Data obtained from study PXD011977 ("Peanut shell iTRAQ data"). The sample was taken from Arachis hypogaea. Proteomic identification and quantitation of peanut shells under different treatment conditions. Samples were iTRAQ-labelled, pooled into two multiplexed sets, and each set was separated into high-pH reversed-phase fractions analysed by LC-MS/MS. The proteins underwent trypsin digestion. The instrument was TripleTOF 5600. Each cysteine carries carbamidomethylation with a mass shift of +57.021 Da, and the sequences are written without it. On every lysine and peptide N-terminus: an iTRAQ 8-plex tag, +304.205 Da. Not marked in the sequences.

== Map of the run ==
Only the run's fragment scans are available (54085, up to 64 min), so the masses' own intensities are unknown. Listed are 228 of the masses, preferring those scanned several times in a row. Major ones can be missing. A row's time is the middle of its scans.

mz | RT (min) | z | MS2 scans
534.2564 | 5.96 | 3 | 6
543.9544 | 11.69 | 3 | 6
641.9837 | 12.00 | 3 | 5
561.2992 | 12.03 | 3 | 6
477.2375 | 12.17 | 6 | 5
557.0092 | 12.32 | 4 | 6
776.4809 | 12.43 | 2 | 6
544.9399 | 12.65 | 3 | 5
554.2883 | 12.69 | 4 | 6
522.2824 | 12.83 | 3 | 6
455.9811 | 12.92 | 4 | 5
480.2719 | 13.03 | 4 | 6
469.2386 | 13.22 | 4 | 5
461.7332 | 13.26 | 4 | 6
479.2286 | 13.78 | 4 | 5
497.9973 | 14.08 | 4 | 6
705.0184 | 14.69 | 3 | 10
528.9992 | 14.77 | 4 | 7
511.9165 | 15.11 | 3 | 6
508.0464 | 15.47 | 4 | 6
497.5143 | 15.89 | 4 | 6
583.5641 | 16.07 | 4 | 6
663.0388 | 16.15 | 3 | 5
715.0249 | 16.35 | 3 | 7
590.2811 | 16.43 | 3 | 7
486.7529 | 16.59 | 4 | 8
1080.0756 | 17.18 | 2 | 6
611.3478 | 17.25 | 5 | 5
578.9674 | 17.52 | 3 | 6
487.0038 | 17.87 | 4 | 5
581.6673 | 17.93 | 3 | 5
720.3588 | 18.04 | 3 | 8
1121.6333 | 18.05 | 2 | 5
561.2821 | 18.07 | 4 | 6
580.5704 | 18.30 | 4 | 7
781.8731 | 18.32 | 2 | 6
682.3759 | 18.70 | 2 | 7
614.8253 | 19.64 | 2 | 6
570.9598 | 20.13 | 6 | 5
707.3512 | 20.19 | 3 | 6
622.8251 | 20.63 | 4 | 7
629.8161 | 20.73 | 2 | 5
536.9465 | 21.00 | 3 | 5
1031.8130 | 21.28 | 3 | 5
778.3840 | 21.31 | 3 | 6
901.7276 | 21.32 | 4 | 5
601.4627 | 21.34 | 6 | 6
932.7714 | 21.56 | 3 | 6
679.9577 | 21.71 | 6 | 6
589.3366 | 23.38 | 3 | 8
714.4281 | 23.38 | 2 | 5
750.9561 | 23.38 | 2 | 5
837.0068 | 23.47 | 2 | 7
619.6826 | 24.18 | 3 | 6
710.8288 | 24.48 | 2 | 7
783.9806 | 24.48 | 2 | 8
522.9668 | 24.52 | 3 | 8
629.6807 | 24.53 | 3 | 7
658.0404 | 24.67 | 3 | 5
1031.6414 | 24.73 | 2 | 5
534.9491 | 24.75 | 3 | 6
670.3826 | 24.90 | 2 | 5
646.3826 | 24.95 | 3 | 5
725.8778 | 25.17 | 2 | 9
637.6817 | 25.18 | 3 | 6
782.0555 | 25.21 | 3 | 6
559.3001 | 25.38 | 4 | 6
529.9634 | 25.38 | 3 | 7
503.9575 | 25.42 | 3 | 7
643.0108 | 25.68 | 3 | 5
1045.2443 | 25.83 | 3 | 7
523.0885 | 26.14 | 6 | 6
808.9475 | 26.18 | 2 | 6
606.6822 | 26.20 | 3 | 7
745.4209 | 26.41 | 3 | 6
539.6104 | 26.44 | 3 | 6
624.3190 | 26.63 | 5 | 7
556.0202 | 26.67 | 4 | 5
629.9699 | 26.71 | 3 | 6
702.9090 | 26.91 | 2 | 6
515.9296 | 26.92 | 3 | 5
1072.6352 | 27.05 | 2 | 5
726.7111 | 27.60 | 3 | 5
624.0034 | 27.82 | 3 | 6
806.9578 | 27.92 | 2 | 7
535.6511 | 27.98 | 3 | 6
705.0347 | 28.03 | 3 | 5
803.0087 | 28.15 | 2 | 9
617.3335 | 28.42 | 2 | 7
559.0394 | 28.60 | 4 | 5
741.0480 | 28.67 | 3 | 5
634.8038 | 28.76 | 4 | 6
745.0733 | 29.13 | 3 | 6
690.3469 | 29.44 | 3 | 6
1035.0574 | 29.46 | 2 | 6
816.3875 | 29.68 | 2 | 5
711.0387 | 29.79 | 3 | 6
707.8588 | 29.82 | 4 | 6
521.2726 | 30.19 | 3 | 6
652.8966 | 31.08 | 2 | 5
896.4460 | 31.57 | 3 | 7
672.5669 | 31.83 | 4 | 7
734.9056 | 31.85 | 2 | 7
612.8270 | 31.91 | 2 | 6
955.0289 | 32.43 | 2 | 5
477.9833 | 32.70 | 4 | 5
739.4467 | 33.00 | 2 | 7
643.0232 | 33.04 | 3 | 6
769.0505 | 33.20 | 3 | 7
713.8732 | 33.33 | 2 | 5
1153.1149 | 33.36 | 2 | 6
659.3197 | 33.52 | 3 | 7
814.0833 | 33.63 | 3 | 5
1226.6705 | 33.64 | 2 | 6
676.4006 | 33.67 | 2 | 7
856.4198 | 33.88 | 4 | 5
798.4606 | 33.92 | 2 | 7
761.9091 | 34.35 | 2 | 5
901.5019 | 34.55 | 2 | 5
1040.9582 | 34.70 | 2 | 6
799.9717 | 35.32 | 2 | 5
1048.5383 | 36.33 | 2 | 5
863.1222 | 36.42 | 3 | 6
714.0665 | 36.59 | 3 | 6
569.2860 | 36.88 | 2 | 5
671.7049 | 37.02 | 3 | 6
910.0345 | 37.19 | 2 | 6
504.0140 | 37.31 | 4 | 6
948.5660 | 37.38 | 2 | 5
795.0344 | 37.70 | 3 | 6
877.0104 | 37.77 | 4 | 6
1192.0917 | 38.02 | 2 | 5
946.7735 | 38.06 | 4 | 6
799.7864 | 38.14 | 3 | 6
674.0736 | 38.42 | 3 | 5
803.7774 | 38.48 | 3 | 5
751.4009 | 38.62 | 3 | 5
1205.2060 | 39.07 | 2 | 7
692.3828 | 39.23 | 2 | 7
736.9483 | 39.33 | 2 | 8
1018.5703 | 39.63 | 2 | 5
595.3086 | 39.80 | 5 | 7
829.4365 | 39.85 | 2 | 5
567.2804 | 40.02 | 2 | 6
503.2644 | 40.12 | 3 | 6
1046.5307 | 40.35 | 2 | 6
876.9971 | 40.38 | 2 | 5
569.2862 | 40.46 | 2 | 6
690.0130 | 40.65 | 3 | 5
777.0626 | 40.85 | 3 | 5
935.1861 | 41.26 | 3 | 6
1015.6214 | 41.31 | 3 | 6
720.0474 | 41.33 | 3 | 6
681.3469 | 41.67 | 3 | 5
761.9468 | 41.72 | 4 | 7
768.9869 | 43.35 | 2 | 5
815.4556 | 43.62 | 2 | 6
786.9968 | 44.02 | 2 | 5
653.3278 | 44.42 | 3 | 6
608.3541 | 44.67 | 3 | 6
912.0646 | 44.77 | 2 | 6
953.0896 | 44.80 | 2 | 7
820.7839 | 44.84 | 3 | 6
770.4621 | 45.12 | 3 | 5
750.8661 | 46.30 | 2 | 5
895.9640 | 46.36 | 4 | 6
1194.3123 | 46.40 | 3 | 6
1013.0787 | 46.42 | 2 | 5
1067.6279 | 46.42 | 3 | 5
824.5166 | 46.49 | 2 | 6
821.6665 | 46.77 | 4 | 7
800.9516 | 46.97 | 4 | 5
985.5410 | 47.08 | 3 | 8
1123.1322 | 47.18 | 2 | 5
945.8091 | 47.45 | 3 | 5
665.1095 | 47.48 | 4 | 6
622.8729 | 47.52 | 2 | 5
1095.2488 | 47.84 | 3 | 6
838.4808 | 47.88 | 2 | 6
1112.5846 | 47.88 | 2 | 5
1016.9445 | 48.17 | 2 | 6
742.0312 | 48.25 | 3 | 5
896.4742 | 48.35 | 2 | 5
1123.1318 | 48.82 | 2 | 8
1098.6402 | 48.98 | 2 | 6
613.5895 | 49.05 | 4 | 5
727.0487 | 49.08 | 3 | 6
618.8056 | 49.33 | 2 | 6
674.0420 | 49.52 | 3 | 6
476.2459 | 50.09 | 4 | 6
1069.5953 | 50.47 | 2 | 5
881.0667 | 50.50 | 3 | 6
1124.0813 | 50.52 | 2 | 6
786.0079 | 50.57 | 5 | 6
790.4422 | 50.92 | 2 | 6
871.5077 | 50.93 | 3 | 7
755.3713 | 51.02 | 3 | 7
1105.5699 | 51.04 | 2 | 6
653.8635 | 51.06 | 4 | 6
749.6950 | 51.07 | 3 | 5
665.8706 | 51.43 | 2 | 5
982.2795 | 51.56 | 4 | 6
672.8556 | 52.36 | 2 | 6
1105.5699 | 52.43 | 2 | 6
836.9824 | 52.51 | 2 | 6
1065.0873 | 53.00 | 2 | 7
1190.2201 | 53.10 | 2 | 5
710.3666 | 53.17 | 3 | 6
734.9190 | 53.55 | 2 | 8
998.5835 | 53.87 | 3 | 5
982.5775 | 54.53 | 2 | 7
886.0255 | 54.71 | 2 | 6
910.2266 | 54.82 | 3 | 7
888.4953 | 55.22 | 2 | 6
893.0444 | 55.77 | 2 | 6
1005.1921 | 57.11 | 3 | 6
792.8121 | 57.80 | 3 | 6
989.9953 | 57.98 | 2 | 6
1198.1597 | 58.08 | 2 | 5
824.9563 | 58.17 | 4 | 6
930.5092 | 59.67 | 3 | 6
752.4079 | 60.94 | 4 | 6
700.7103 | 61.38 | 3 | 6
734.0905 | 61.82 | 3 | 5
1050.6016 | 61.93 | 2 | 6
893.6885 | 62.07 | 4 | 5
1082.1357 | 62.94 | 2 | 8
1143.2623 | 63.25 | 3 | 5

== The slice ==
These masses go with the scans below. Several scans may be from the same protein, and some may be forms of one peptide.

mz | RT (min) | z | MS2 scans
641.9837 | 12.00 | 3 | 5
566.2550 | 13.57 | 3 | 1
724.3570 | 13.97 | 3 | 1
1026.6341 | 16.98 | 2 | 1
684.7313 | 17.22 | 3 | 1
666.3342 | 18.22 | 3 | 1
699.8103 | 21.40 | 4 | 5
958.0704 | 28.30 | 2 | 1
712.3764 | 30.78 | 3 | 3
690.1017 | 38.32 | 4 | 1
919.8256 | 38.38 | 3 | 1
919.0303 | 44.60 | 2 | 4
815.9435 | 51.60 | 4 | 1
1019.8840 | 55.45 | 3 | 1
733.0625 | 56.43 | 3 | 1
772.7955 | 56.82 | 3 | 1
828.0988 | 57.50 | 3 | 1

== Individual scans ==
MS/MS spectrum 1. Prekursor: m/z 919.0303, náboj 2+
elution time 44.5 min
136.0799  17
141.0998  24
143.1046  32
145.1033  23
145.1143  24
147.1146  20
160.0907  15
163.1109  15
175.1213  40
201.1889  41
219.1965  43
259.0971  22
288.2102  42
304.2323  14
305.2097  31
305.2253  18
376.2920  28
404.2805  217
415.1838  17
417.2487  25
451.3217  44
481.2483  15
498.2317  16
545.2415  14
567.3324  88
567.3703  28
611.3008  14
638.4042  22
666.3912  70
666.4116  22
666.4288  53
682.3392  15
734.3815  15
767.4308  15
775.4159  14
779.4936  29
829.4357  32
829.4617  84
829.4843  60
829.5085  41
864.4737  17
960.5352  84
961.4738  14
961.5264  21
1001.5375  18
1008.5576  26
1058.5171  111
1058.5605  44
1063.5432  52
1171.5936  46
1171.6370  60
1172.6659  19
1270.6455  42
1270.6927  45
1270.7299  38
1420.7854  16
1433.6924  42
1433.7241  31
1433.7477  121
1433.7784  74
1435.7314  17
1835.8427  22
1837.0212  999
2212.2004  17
Suggested sequence: VYVIGGDGILEELR (confidence 99%)
Fragment ions:
* 175.1213 = y1
* 376.2920 = a1
* 404.2805 = b1
* 417.2487 = y3
* 666.4116 = b3
* 779.4936 = b4
* 829.4843 = y7
* 1001.5375 = y9
* 1008.5576 = b7
* 1058.5605 = y10
* 1171.6370 = y11
* 1270.6927 = y12
* 1420.7854 = b11
* 1433.7784 = y13

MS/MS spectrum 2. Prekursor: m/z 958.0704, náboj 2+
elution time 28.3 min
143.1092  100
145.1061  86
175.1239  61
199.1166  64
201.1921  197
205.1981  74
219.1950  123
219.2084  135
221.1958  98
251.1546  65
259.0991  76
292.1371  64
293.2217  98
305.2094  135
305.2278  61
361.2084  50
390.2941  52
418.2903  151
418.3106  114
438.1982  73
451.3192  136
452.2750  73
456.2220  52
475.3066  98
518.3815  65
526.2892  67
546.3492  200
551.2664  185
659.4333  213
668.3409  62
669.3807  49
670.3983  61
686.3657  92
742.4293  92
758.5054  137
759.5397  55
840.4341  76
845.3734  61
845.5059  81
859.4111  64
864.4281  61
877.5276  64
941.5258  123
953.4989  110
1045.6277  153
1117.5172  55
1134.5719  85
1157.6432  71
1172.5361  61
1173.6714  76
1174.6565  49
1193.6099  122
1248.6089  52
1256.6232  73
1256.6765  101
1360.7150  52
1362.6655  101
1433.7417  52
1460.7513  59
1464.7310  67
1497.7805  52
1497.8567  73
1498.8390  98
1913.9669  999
Suggested sequence: LGAIVSEAQYQK (confidence 99%)
Fragment ions:
* 305.2094 = whole tag
* 390.2941 = a1
* 418.2903 = b1
* 451.3192 = y1
* 475.3066 = b2
* 546.3492 = b3
* 659.4333 = b4
* 742.4293 = y3
* 758.5054 = b5
* 941.5258 = y5
* 1045.6277 = b8
* 1173.6714 = b9
* 1256.6765 = y8
* 1497.7805 = y11

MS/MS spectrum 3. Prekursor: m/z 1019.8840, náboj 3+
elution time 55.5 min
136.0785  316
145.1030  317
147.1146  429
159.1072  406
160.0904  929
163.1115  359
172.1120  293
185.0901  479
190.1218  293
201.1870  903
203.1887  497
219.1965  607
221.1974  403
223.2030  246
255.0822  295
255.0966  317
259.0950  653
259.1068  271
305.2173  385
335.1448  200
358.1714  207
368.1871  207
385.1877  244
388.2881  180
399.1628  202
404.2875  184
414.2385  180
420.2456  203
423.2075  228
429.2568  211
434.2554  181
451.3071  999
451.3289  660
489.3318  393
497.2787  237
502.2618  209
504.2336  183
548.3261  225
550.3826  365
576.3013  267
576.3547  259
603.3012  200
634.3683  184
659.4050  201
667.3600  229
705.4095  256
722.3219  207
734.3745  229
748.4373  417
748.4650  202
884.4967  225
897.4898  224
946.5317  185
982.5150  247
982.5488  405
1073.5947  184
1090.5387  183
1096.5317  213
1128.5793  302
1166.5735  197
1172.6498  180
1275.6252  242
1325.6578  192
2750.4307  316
Suggested sequence: no peptide assigned

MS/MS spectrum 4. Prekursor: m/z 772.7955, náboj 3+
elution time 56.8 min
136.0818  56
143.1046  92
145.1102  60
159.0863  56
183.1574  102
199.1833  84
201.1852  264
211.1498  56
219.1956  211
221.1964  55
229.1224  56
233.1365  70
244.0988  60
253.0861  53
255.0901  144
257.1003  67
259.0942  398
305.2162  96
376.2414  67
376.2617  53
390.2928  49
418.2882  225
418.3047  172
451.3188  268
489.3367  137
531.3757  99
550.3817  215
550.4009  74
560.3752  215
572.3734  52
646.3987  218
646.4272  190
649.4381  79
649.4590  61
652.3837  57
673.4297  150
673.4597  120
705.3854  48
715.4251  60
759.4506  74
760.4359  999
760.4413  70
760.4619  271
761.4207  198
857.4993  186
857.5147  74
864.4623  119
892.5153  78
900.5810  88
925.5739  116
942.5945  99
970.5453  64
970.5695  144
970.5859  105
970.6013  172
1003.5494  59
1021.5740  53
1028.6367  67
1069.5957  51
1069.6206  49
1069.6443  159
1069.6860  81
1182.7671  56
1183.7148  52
Suggested sequence: LLDNPIVLIENEVVK (confidence 99%)
Fragment ions:
* 390.2928 = a1
* 418.3047 = b1
* 451.3188 = y1
* 531.3757 = b2
* 550.3817 = y2
* 646.3987 = b3
* 649.4590 = y3
* 760.4413 = b4
* 857.4993 = b5
* 892.5153 = y5
* 970.5859 = b6
* 1003.5494 = y6-18
* 1021.5740 = y6
* 1069.6443 = b7

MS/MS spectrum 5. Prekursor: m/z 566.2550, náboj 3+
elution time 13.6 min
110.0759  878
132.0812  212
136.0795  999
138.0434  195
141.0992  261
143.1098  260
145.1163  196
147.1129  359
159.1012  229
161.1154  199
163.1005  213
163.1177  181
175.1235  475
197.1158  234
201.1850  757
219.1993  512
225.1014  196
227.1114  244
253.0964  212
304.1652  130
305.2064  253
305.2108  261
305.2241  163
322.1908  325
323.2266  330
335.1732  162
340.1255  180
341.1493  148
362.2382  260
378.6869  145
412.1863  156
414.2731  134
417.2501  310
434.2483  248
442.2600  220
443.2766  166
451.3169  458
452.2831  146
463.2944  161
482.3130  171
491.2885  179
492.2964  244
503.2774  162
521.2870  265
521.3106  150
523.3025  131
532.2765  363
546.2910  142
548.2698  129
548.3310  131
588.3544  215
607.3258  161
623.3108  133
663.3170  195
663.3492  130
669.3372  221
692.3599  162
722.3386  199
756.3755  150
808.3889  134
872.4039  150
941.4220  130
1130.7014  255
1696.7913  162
Suggested sequence: WGDYDSHDIER (confidence 90%)
Fragment ions:
* 136.0795 = imm Y
* 175.1235 = y1
* 304.1652 = y2
* 335.1732 = y5^2
* 378.6869 = y6^2
* 417.2501 = y3
* 463.2944 = a1
* 491.2885 = b1
* 532.2765 = y4
* 663.3492 = b3
* 669.3372 = y5
* 756.3755 = y6
* 808.3889 = b4-18
* 941.4220 = b5

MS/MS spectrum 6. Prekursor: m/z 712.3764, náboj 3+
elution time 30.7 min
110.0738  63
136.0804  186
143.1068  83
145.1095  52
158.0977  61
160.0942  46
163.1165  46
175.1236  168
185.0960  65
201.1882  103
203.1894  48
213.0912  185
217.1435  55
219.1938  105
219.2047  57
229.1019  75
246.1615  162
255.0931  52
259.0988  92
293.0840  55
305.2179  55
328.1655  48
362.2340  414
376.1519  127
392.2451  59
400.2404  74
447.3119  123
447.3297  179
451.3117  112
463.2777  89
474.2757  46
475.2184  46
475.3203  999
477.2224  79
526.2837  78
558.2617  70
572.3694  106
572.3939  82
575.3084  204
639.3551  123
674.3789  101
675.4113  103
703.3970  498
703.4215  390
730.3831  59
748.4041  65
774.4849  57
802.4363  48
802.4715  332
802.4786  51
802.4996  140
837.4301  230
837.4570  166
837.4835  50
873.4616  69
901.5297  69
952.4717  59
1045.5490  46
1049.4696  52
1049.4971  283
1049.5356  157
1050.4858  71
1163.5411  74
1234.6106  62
Suggested sequence: GIPMVVANPDYVTVEAR (confidence 99%)
Fragment ions:
* 362.2340 = b1
* 376.1519 = internal-PDY
* 447.3297 = a2
* 474.2757 = y4
* 475.2184 = internal-PDYV
* 475.3203 = b2
* 572.3694 = b3
* 575.3084 = y5
* 674.3789 = y6
* 703.4215 = b4
* 774.4849 = a5
* 802.4786 = b5
* 837.4570 = y7
* 952.4717 = y8
* 1049.5356 = y9
* 1234.6106 = y11

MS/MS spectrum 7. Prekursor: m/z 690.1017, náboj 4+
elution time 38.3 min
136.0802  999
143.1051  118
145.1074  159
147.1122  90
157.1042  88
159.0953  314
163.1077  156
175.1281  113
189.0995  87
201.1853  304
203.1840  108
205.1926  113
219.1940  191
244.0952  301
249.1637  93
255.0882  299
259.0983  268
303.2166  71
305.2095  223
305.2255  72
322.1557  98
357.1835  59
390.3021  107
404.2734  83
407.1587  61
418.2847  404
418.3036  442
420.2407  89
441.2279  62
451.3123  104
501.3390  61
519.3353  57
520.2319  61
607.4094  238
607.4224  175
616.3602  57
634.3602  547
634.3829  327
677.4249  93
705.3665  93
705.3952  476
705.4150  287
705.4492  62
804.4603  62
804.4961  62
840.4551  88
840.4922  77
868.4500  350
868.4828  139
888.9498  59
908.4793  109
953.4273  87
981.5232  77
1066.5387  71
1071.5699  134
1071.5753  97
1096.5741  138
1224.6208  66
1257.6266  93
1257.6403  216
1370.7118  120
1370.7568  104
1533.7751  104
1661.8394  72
Suggested sequence: ITDAYLDQYLWYEGDKR (confidence 99%)
Fragment ions:
* 305.2095 = whole tag
* 390.3021 = a1
* 418.3036 = b1
* 501.3390 = b2-18
* 519.3353 = b2
* 607.4224 = y2
* 616.3602 = b3-18
* 634.3602 = b3
* 705.4150 = b4
* 868.4828 = b5
* 888.9498 = y11^2
* 1071.5753 = y6
* 1096.5741 = b7
* 1224.6208 = b8
* 1257.6403 = y7
* 1370.7568 = y8
* 1533.7751 = y9
* 1661.8394 = y10

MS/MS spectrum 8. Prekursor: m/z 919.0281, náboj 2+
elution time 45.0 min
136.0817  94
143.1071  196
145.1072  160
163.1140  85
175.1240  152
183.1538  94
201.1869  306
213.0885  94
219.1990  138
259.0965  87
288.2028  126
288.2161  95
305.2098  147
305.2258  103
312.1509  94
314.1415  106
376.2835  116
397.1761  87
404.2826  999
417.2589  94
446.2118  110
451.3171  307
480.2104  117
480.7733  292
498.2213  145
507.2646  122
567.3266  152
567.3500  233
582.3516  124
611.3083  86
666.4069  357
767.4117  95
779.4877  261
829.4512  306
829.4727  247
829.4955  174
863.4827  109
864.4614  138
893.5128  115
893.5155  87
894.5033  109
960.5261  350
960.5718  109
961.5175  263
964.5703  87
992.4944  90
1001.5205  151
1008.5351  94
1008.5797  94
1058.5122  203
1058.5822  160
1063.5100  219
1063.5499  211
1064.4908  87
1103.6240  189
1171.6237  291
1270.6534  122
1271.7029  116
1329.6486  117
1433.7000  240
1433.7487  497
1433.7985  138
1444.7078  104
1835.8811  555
Same precursor as scan 1. Shared peaks include scan 1's b1, b3, b4, b7, y7, y9, y11 and y13.
Suggested sequence: VYVIGGDGILEELR (confidence 99%)
Fragment ions:
* 288.2028 = y2
* 305.2098 = whole tag
* 376.2835 = a1
* 404.2826 = b1
* 567.3500 = b2
* 666.4069 = b3
* 779.4877 = b4
* 829.4727 = y7
* 1001.5205 = y9
* 1008.5797 = b7
* 1171.6237 = y11
* 1433.7487 = y13

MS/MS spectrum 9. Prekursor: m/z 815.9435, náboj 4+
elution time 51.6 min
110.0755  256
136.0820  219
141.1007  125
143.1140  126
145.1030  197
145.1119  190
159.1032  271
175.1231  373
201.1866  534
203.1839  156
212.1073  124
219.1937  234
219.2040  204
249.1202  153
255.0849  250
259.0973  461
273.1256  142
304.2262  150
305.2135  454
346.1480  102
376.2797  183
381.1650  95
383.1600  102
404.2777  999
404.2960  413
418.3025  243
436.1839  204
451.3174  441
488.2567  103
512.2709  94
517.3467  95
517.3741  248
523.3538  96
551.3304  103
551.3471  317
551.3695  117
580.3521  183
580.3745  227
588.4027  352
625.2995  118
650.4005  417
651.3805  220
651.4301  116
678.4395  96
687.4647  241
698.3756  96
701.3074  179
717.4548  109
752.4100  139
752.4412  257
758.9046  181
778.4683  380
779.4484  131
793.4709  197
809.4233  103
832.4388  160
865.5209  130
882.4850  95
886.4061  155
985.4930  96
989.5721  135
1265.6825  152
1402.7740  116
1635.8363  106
Suggested sequence: VFVQPNYLHNFVQATFNALTAEK at M+1 (confidence 60%) or VFVQPNYLHNFVQATFN(deam)ALTAEK (confidence 20%) or VFVQPNYLHNFVQ(deam)ATFNALTAEK (confidence 10%)
Fragment ions, taking the likeliest candidate:
* 376.2797 = a1
* 404.2777 = b1
* 451.3174 = y1
* 523.3538 = a2
* 551.3471 = b2
* 580.3521 = y2
* 625.2995 = internal-PNYLH
* 650.4005 = b3
* 651.3805 = y3
* 752.4412 = y4
* 758.9046 = b10^2
* 778.4683 = b4
* 832.4388 = b11^2
* 865.5209 = y5
* 989.5721 = b6
* 1402.7740 = b9

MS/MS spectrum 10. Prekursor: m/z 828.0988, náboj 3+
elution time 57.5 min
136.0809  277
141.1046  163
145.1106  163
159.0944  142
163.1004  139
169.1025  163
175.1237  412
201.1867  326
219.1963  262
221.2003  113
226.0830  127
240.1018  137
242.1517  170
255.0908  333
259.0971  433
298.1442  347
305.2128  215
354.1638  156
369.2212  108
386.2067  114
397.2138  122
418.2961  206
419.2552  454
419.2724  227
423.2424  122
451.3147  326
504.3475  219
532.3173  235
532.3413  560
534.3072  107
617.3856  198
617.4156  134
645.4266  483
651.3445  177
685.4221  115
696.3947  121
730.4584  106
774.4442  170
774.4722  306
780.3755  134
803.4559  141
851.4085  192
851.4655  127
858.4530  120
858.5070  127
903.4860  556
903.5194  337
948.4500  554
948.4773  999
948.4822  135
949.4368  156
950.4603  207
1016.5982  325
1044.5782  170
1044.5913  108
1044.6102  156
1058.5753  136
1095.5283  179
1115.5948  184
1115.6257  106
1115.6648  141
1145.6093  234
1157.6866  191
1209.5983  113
Suggested sequence: NLLEELEQNFPAEVETFR (confidence 99%)
Fragment ions:
* 305.2128 = whole tag
* 419.2552 = b1
* 423.2424 = y3
* 504.3475 = a2
* 532.3413 = b2
* 645.4266 = b3
* 651.3445 = y5
* 774.4722 = b4
* 780.3755 = y6
* 903.5194 = b5
* 948.4773 = y8
* 1016.5982 = b6
* 1095.5283 = y9
* 1209.5983 = y10

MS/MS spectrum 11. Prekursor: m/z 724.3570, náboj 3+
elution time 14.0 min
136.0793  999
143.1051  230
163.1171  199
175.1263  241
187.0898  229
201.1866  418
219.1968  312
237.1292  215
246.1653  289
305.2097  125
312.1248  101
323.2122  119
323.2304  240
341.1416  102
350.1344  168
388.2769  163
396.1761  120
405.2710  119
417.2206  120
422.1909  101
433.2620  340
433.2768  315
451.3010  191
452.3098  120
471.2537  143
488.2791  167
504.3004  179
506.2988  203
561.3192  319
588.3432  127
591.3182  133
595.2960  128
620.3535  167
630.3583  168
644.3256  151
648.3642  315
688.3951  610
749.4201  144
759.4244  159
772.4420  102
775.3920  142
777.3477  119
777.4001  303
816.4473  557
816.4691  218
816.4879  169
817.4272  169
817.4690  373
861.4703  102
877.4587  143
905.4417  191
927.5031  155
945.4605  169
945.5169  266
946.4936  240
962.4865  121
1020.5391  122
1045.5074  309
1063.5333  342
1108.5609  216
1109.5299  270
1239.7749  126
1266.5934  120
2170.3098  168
Suggested sequence: QAGSEQGTYEGATVLEAR (confidence 99%)
Fragment ions:
* 305.2097 = whole tag
* 350.1344 = internal-YEG
* 405.2710 = a1
* 433.2768 = b1
* 471.2537 = y4-17
* 488.2791 = y4
* 504.3004 = b2
* 561.3192 = b3
* 630.3583 = b4-18
* 648.3642 = b4
* 688.3951 = y6
* 759.4244 = y7
* 777.4001 = b5
* 816.4473 = y8
* 877.4587 = a6
* 905.4417 = b6
* 927.5031 = y9-18
* 945.4605 = b7-17
* 945.5169 = y9
* 962.4865 = b7
* 1045.5074 = b8-18
* 1063.5333 = b8
* 1108.5609 = y10

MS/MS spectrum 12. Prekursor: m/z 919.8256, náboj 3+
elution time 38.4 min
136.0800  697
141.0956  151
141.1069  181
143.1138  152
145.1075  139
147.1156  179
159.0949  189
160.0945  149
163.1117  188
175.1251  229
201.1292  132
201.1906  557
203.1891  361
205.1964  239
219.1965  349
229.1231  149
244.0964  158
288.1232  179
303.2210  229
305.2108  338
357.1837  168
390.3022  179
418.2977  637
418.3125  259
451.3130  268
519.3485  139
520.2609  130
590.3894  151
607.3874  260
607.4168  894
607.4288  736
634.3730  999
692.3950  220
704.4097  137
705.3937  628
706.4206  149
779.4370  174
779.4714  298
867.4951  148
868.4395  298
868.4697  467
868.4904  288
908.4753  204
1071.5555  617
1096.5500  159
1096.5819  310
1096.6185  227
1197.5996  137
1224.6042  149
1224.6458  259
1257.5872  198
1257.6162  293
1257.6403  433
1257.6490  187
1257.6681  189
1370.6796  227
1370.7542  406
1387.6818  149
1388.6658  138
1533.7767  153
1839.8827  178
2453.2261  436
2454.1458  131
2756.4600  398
Same neutral mass as scan 7, at another charge and at about the same time. Recurring here: that scan's b5, b7, b8, y2, y6, y7, y8 and y9.
Suggested sequence: ITDAYLDQYLWYEGDKR (confidence 99%)
Fragment ions:
* 305.2108 = whole tag
* 390.3022 = a1
* 418.2977 = b1
* 519.3485 = b2
* 590.3894 = y2-17
* 607.4168 = y2
* 634.3730 = b3
* 779.4714 = y4
* 868.4697 = b5
* 1071.5555 = y6
* 1096.5819 = b7
* 1224.6458 = b8
* 1257.6490 = y7
* 1370.6796 = b9-17
* 1370.7542 = y8
* 1387.6818 = b9
* 1533.7767 = y9

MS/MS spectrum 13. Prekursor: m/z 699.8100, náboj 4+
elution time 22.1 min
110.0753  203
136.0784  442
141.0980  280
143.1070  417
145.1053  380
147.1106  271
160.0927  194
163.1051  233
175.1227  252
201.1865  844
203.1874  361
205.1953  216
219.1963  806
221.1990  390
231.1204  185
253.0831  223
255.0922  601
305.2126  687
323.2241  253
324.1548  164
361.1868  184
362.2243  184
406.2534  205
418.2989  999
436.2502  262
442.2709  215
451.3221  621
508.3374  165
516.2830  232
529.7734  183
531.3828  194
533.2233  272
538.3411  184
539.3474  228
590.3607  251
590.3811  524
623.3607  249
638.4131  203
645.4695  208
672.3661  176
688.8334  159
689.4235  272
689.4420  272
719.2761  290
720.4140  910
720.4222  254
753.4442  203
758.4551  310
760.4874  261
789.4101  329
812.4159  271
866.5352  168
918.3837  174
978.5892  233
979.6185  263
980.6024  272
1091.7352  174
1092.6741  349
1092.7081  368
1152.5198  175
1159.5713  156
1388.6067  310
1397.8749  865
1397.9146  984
Suggested sequence: MGLGNSETQGEPPEFGAAADGDADR (confidence 90%)
Fragment ions:
* 305.2126 = whole tag
* 361.1868 = y3
* 436.2502 = b1
* 533.2233 = y5
* 918.3837 = y10
* 1152.5198 = y23^2
* 1388.6067 = y14

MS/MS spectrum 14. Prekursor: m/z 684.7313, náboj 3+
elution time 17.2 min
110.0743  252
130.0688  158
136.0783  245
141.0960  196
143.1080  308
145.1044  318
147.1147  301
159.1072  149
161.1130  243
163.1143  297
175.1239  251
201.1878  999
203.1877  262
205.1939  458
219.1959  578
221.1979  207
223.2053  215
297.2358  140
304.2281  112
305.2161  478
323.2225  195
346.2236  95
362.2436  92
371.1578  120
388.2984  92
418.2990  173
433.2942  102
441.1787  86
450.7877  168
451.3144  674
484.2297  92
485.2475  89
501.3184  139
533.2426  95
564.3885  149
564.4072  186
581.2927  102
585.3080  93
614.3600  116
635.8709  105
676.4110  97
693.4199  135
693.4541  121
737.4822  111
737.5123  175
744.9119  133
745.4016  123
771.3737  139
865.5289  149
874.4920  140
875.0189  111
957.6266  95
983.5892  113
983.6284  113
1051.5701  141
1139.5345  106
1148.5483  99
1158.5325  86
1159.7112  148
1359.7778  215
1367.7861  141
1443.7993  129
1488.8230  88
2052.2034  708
Suggested sequence: KYTWTAEIK (confidence 99%)
Fragment ions:
* 136.0783 = imm Y
* 450.7877 = b2^2
* 451.3144 = y1
* 501.3184 = b3^2
* 564.4072 = y2
* 635.8709 = b5-18^2
* 676.4110 = y3-17
* 693.4541 = y3
* 737.5123 = b1
* 744.9119 = b7^2
* 865.5289 = y5
* 983.6284 = b3-18
* 1359.7778 = b6
* 1488.8230 = b7

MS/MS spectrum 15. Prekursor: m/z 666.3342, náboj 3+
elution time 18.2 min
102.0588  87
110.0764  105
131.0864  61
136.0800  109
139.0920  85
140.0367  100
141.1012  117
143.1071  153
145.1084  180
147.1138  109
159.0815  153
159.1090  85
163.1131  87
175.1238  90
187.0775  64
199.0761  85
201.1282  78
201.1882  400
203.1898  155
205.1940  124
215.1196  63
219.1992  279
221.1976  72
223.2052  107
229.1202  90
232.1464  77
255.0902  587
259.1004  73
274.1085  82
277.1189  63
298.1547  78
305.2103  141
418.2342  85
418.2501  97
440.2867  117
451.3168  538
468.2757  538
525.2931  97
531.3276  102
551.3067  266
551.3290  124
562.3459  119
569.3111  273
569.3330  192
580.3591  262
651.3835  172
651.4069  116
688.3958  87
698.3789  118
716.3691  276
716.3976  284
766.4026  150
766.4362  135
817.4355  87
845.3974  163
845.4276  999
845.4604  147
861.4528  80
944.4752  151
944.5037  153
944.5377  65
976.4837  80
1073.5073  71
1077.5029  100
Suggested sequence: YTFEVESADAEK (confidence 99%)
Fragment ions:
* 305.2103 = whole tag
* 440.2867 = a1
* 451.3168 = y1
* 468.2757 = b1
* 551.3067 = b2-18
* 562.3459 = y2-18
* 569.3330 = b2
* 580.3591 = y2
* 651.4069 = y3
* 688.3958 = a3
* 698.3789 = b3-18
* 716.3976 = b3
* 766.4362 = y4
* 817.4355 = a4
* 845.4276 = b4
* 944.5037 = b5

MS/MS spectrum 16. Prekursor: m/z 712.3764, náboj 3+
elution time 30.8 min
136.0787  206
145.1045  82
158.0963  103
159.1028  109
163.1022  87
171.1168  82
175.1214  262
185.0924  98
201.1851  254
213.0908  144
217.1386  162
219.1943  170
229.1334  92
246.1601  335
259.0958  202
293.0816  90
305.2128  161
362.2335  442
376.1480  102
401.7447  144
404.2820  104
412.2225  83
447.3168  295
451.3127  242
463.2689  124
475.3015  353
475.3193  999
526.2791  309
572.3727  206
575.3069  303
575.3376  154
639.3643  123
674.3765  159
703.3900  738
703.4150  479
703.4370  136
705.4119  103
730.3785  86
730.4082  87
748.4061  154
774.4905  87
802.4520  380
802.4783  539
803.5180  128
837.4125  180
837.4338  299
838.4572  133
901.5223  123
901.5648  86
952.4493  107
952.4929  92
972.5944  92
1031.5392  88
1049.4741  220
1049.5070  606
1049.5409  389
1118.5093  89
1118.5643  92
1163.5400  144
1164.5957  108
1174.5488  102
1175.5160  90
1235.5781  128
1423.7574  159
The same precursor as scan 6 and at about the same time. The peaks in common include that scan's b1, b2, b3, b4, b5, y5, y6 and y9.
Suggested sequence: GIPMVVANPDYVTVEAR (confidence 99%)
Fragment ions:
* 175.1214 = y1
* 229.1334 = y2-17
* 246.1601 = y2
* 305.2128 = whole tag
* 362.2335 = b1
* 447.3168 = a2
* 475.3193 = b2
* 572.3727 = b3
* 575.3069 = y5
* 674.3765 = y6
* 703.4150 = b4
* 774.4905 = a5
* 802.4783 = b5
* 837.4338 = y7
* 901.5648 = b6
* 972.5944 = b7
* 1049.5409 = y9

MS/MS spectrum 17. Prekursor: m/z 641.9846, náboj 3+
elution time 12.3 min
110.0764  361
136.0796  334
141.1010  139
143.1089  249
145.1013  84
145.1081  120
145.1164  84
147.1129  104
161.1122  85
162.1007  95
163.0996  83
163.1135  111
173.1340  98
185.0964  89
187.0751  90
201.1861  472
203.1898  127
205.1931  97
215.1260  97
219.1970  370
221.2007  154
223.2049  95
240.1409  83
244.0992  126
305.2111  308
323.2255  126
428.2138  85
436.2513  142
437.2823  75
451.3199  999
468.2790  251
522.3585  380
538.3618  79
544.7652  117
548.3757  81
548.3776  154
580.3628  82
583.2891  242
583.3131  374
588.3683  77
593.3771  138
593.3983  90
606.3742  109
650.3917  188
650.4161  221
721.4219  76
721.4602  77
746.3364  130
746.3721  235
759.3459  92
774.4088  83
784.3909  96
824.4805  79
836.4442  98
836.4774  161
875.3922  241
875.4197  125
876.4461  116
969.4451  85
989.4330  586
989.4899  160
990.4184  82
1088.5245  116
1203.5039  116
Suggested sequence: YDYENVDAGAAK (confidence 99%)
Fragment ions:
* 451.3199 = y1
* 468.2790 = b1
* 522.3585 = y2
* 583.3131 = b2
* 593.3983 = y3
* 650.4161 = y4
* 721.4602 = y5
* 746.3721 = b3
* 836.4774 = y6
* 875.4197 = b4
* 1088.5245 = b6

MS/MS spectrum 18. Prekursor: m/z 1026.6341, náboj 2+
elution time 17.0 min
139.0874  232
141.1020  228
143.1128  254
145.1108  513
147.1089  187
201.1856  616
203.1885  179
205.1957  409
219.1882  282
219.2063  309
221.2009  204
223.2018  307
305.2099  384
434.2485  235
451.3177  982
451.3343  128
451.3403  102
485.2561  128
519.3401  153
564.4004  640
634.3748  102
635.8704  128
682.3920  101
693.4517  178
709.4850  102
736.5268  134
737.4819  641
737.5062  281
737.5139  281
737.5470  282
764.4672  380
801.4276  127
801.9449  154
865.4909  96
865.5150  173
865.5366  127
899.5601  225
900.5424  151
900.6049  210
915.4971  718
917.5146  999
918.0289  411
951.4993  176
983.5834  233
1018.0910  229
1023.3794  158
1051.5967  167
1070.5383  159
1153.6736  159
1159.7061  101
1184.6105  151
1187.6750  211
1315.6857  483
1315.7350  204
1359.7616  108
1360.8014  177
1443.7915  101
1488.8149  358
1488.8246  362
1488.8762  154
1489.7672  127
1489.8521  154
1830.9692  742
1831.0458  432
Same neutral mass as scan 14, in a different charge state and at about the same time. Shared peaks include that scan's b1, b6, b7, y1, y2, y3 and y5.
Suggested sequence: KYTWTAEIK (confidence 99%)
Fragment ions:
* 305.2099 = whole tag
* 451.3177 = y1
* 564.4004 = y2
* 635.8704 = b5-18^2
* 693.4517 = y3
* 737.5139 = b1
* 764.4672 = y4
* 865.5366 = y5
* 1018.0910 = precursor-17^2
* 1051.5967 = y6
* 1315.7350 = y8
* 1359.7616 = b6
* 1488.8246 = b7

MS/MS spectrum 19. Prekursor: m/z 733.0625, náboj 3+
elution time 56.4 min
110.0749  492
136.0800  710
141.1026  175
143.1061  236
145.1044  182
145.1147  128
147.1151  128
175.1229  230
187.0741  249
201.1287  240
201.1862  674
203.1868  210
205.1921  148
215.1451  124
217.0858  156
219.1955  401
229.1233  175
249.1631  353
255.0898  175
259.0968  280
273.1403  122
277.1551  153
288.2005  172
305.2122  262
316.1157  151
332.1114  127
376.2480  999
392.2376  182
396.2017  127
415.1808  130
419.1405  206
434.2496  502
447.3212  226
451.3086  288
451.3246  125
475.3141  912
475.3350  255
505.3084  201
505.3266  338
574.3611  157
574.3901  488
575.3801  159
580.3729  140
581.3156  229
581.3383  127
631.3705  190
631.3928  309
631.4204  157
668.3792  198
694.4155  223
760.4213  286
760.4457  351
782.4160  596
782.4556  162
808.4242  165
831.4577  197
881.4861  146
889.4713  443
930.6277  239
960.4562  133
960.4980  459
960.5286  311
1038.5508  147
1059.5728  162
Suggested sequence: SIYNVGSLVEAEITEIR (confidence 90%)
Fragment ions:
* 288.2005 = y2
* 305.2122 = whole tag
* 392.2376 = b1
* 505.3266 = b2
* 631.3705 = y5
* 668.3792 = b3
* 760.4213 = y6
* 782.4160 = b4
* 831.4577 = y7
* 881.4861 = b5
* 960.4980 = y8
* 1059.5728 = y9

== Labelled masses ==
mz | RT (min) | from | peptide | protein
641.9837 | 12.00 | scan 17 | YDYENVDAGAAK | phosphoglucomutase (alpha-D-glucose-1,6-bisphosphate-dependent) (A0A444Z2W0)
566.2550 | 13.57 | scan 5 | WGDYDSHDIER | MPN domain-containing protein (A0A445CIN5)
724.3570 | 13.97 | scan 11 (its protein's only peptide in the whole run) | QAGSEQGTYEGATVLEAR | DNA polymerase (A0A445C155) (rests on one peptide)
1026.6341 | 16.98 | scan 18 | KYTWTAEIK | BAG domain-containing protein (A0A445A6Q1)
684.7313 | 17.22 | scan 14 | KYTWTAEIK | BAG domain-containing protein (A0A445A6Q1)
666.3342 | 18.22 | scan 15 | YTFEVESADAEK | BAG domain-containing protein (A0A445A6Q1)
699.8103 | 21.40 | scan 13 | MGLGNSETQGEPPEFGAAADGDADR | phosphoglucomutase (alpha-D-glucose-1,6-bisphosphate-dependent) (A0A444Z2W0)
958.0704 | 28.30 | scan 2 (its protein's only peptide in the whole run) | LGAIVSEAQYQK | aminobutyraldehyde dehydrogenase (A0A444Z2N9) (rests on one peptide)
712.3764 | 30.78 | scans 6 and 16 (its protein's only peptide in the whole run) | GIPMVVANPDYVTVEAR | Uncharacterized protein (A0A444ZWA2) (rests on one peptide)
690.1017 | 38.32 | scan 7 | ITDAYLDQYLWYEGDKR | MPN domain-containing protein (A0A445CIN5)
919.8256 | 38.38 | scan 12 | ITDAYLDQYLWYEGDKR | MPN domain-containing protein (A0A445CIN5)
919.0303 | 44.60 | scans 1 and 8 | VYVIGGDGILEELR | Phosphoglycolate phosphatase (A0A445DJ24)
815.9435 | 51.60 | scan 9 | VFVQPNYLHNFVQATFNALTAEK at M+1 (modification uncertain) | phosphoglucomutase (alpha-D-glucose-1,6-bisphosphate-dependent) (A0A444Z2W0)
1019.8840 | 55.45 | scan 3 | not assigned | -
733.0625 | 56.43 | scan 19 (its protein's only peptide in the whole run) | SIYNVGSLVEAEITEIR | rRNA biogenesis protein RRP5 (A0A445E5L4) (rests on one peptide)
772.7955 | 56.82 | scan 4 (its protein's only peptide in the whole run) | LLDNPIVLIENEVVK | ribonuclease Z (A0A444Y928) (rests on one peptide)
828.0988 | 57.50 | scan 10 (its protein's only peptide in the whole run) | NLLEELEQNFPAEVETFR | MED10 (rests on one peptide)

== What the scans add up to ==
- Scans 5, 7 and 12: 2 peptides of MPN domain-containing protein (Ahy_A07g037399, A0A445CIN5). These scans cover residues 934-950 and 1678-1688 of its 2346 residues.
- Scans 9, 13 and 17: 3 peptides of phosphoglucomutase (alpha-D-glucose-1,6-bisphosphate-dependent) (Ahy_A05g022320, A0A444Z2W0). These scans cover residues 30-52, 281-305 and 447-458 of its 582 residues.
- Scans 14, 15 and 18: 2 peptides of BAG domain-containing protein (Ahy_B03g067376, A0A445A6Q1). These scans cover residues 134-142 and 192-203 of its 440 residues.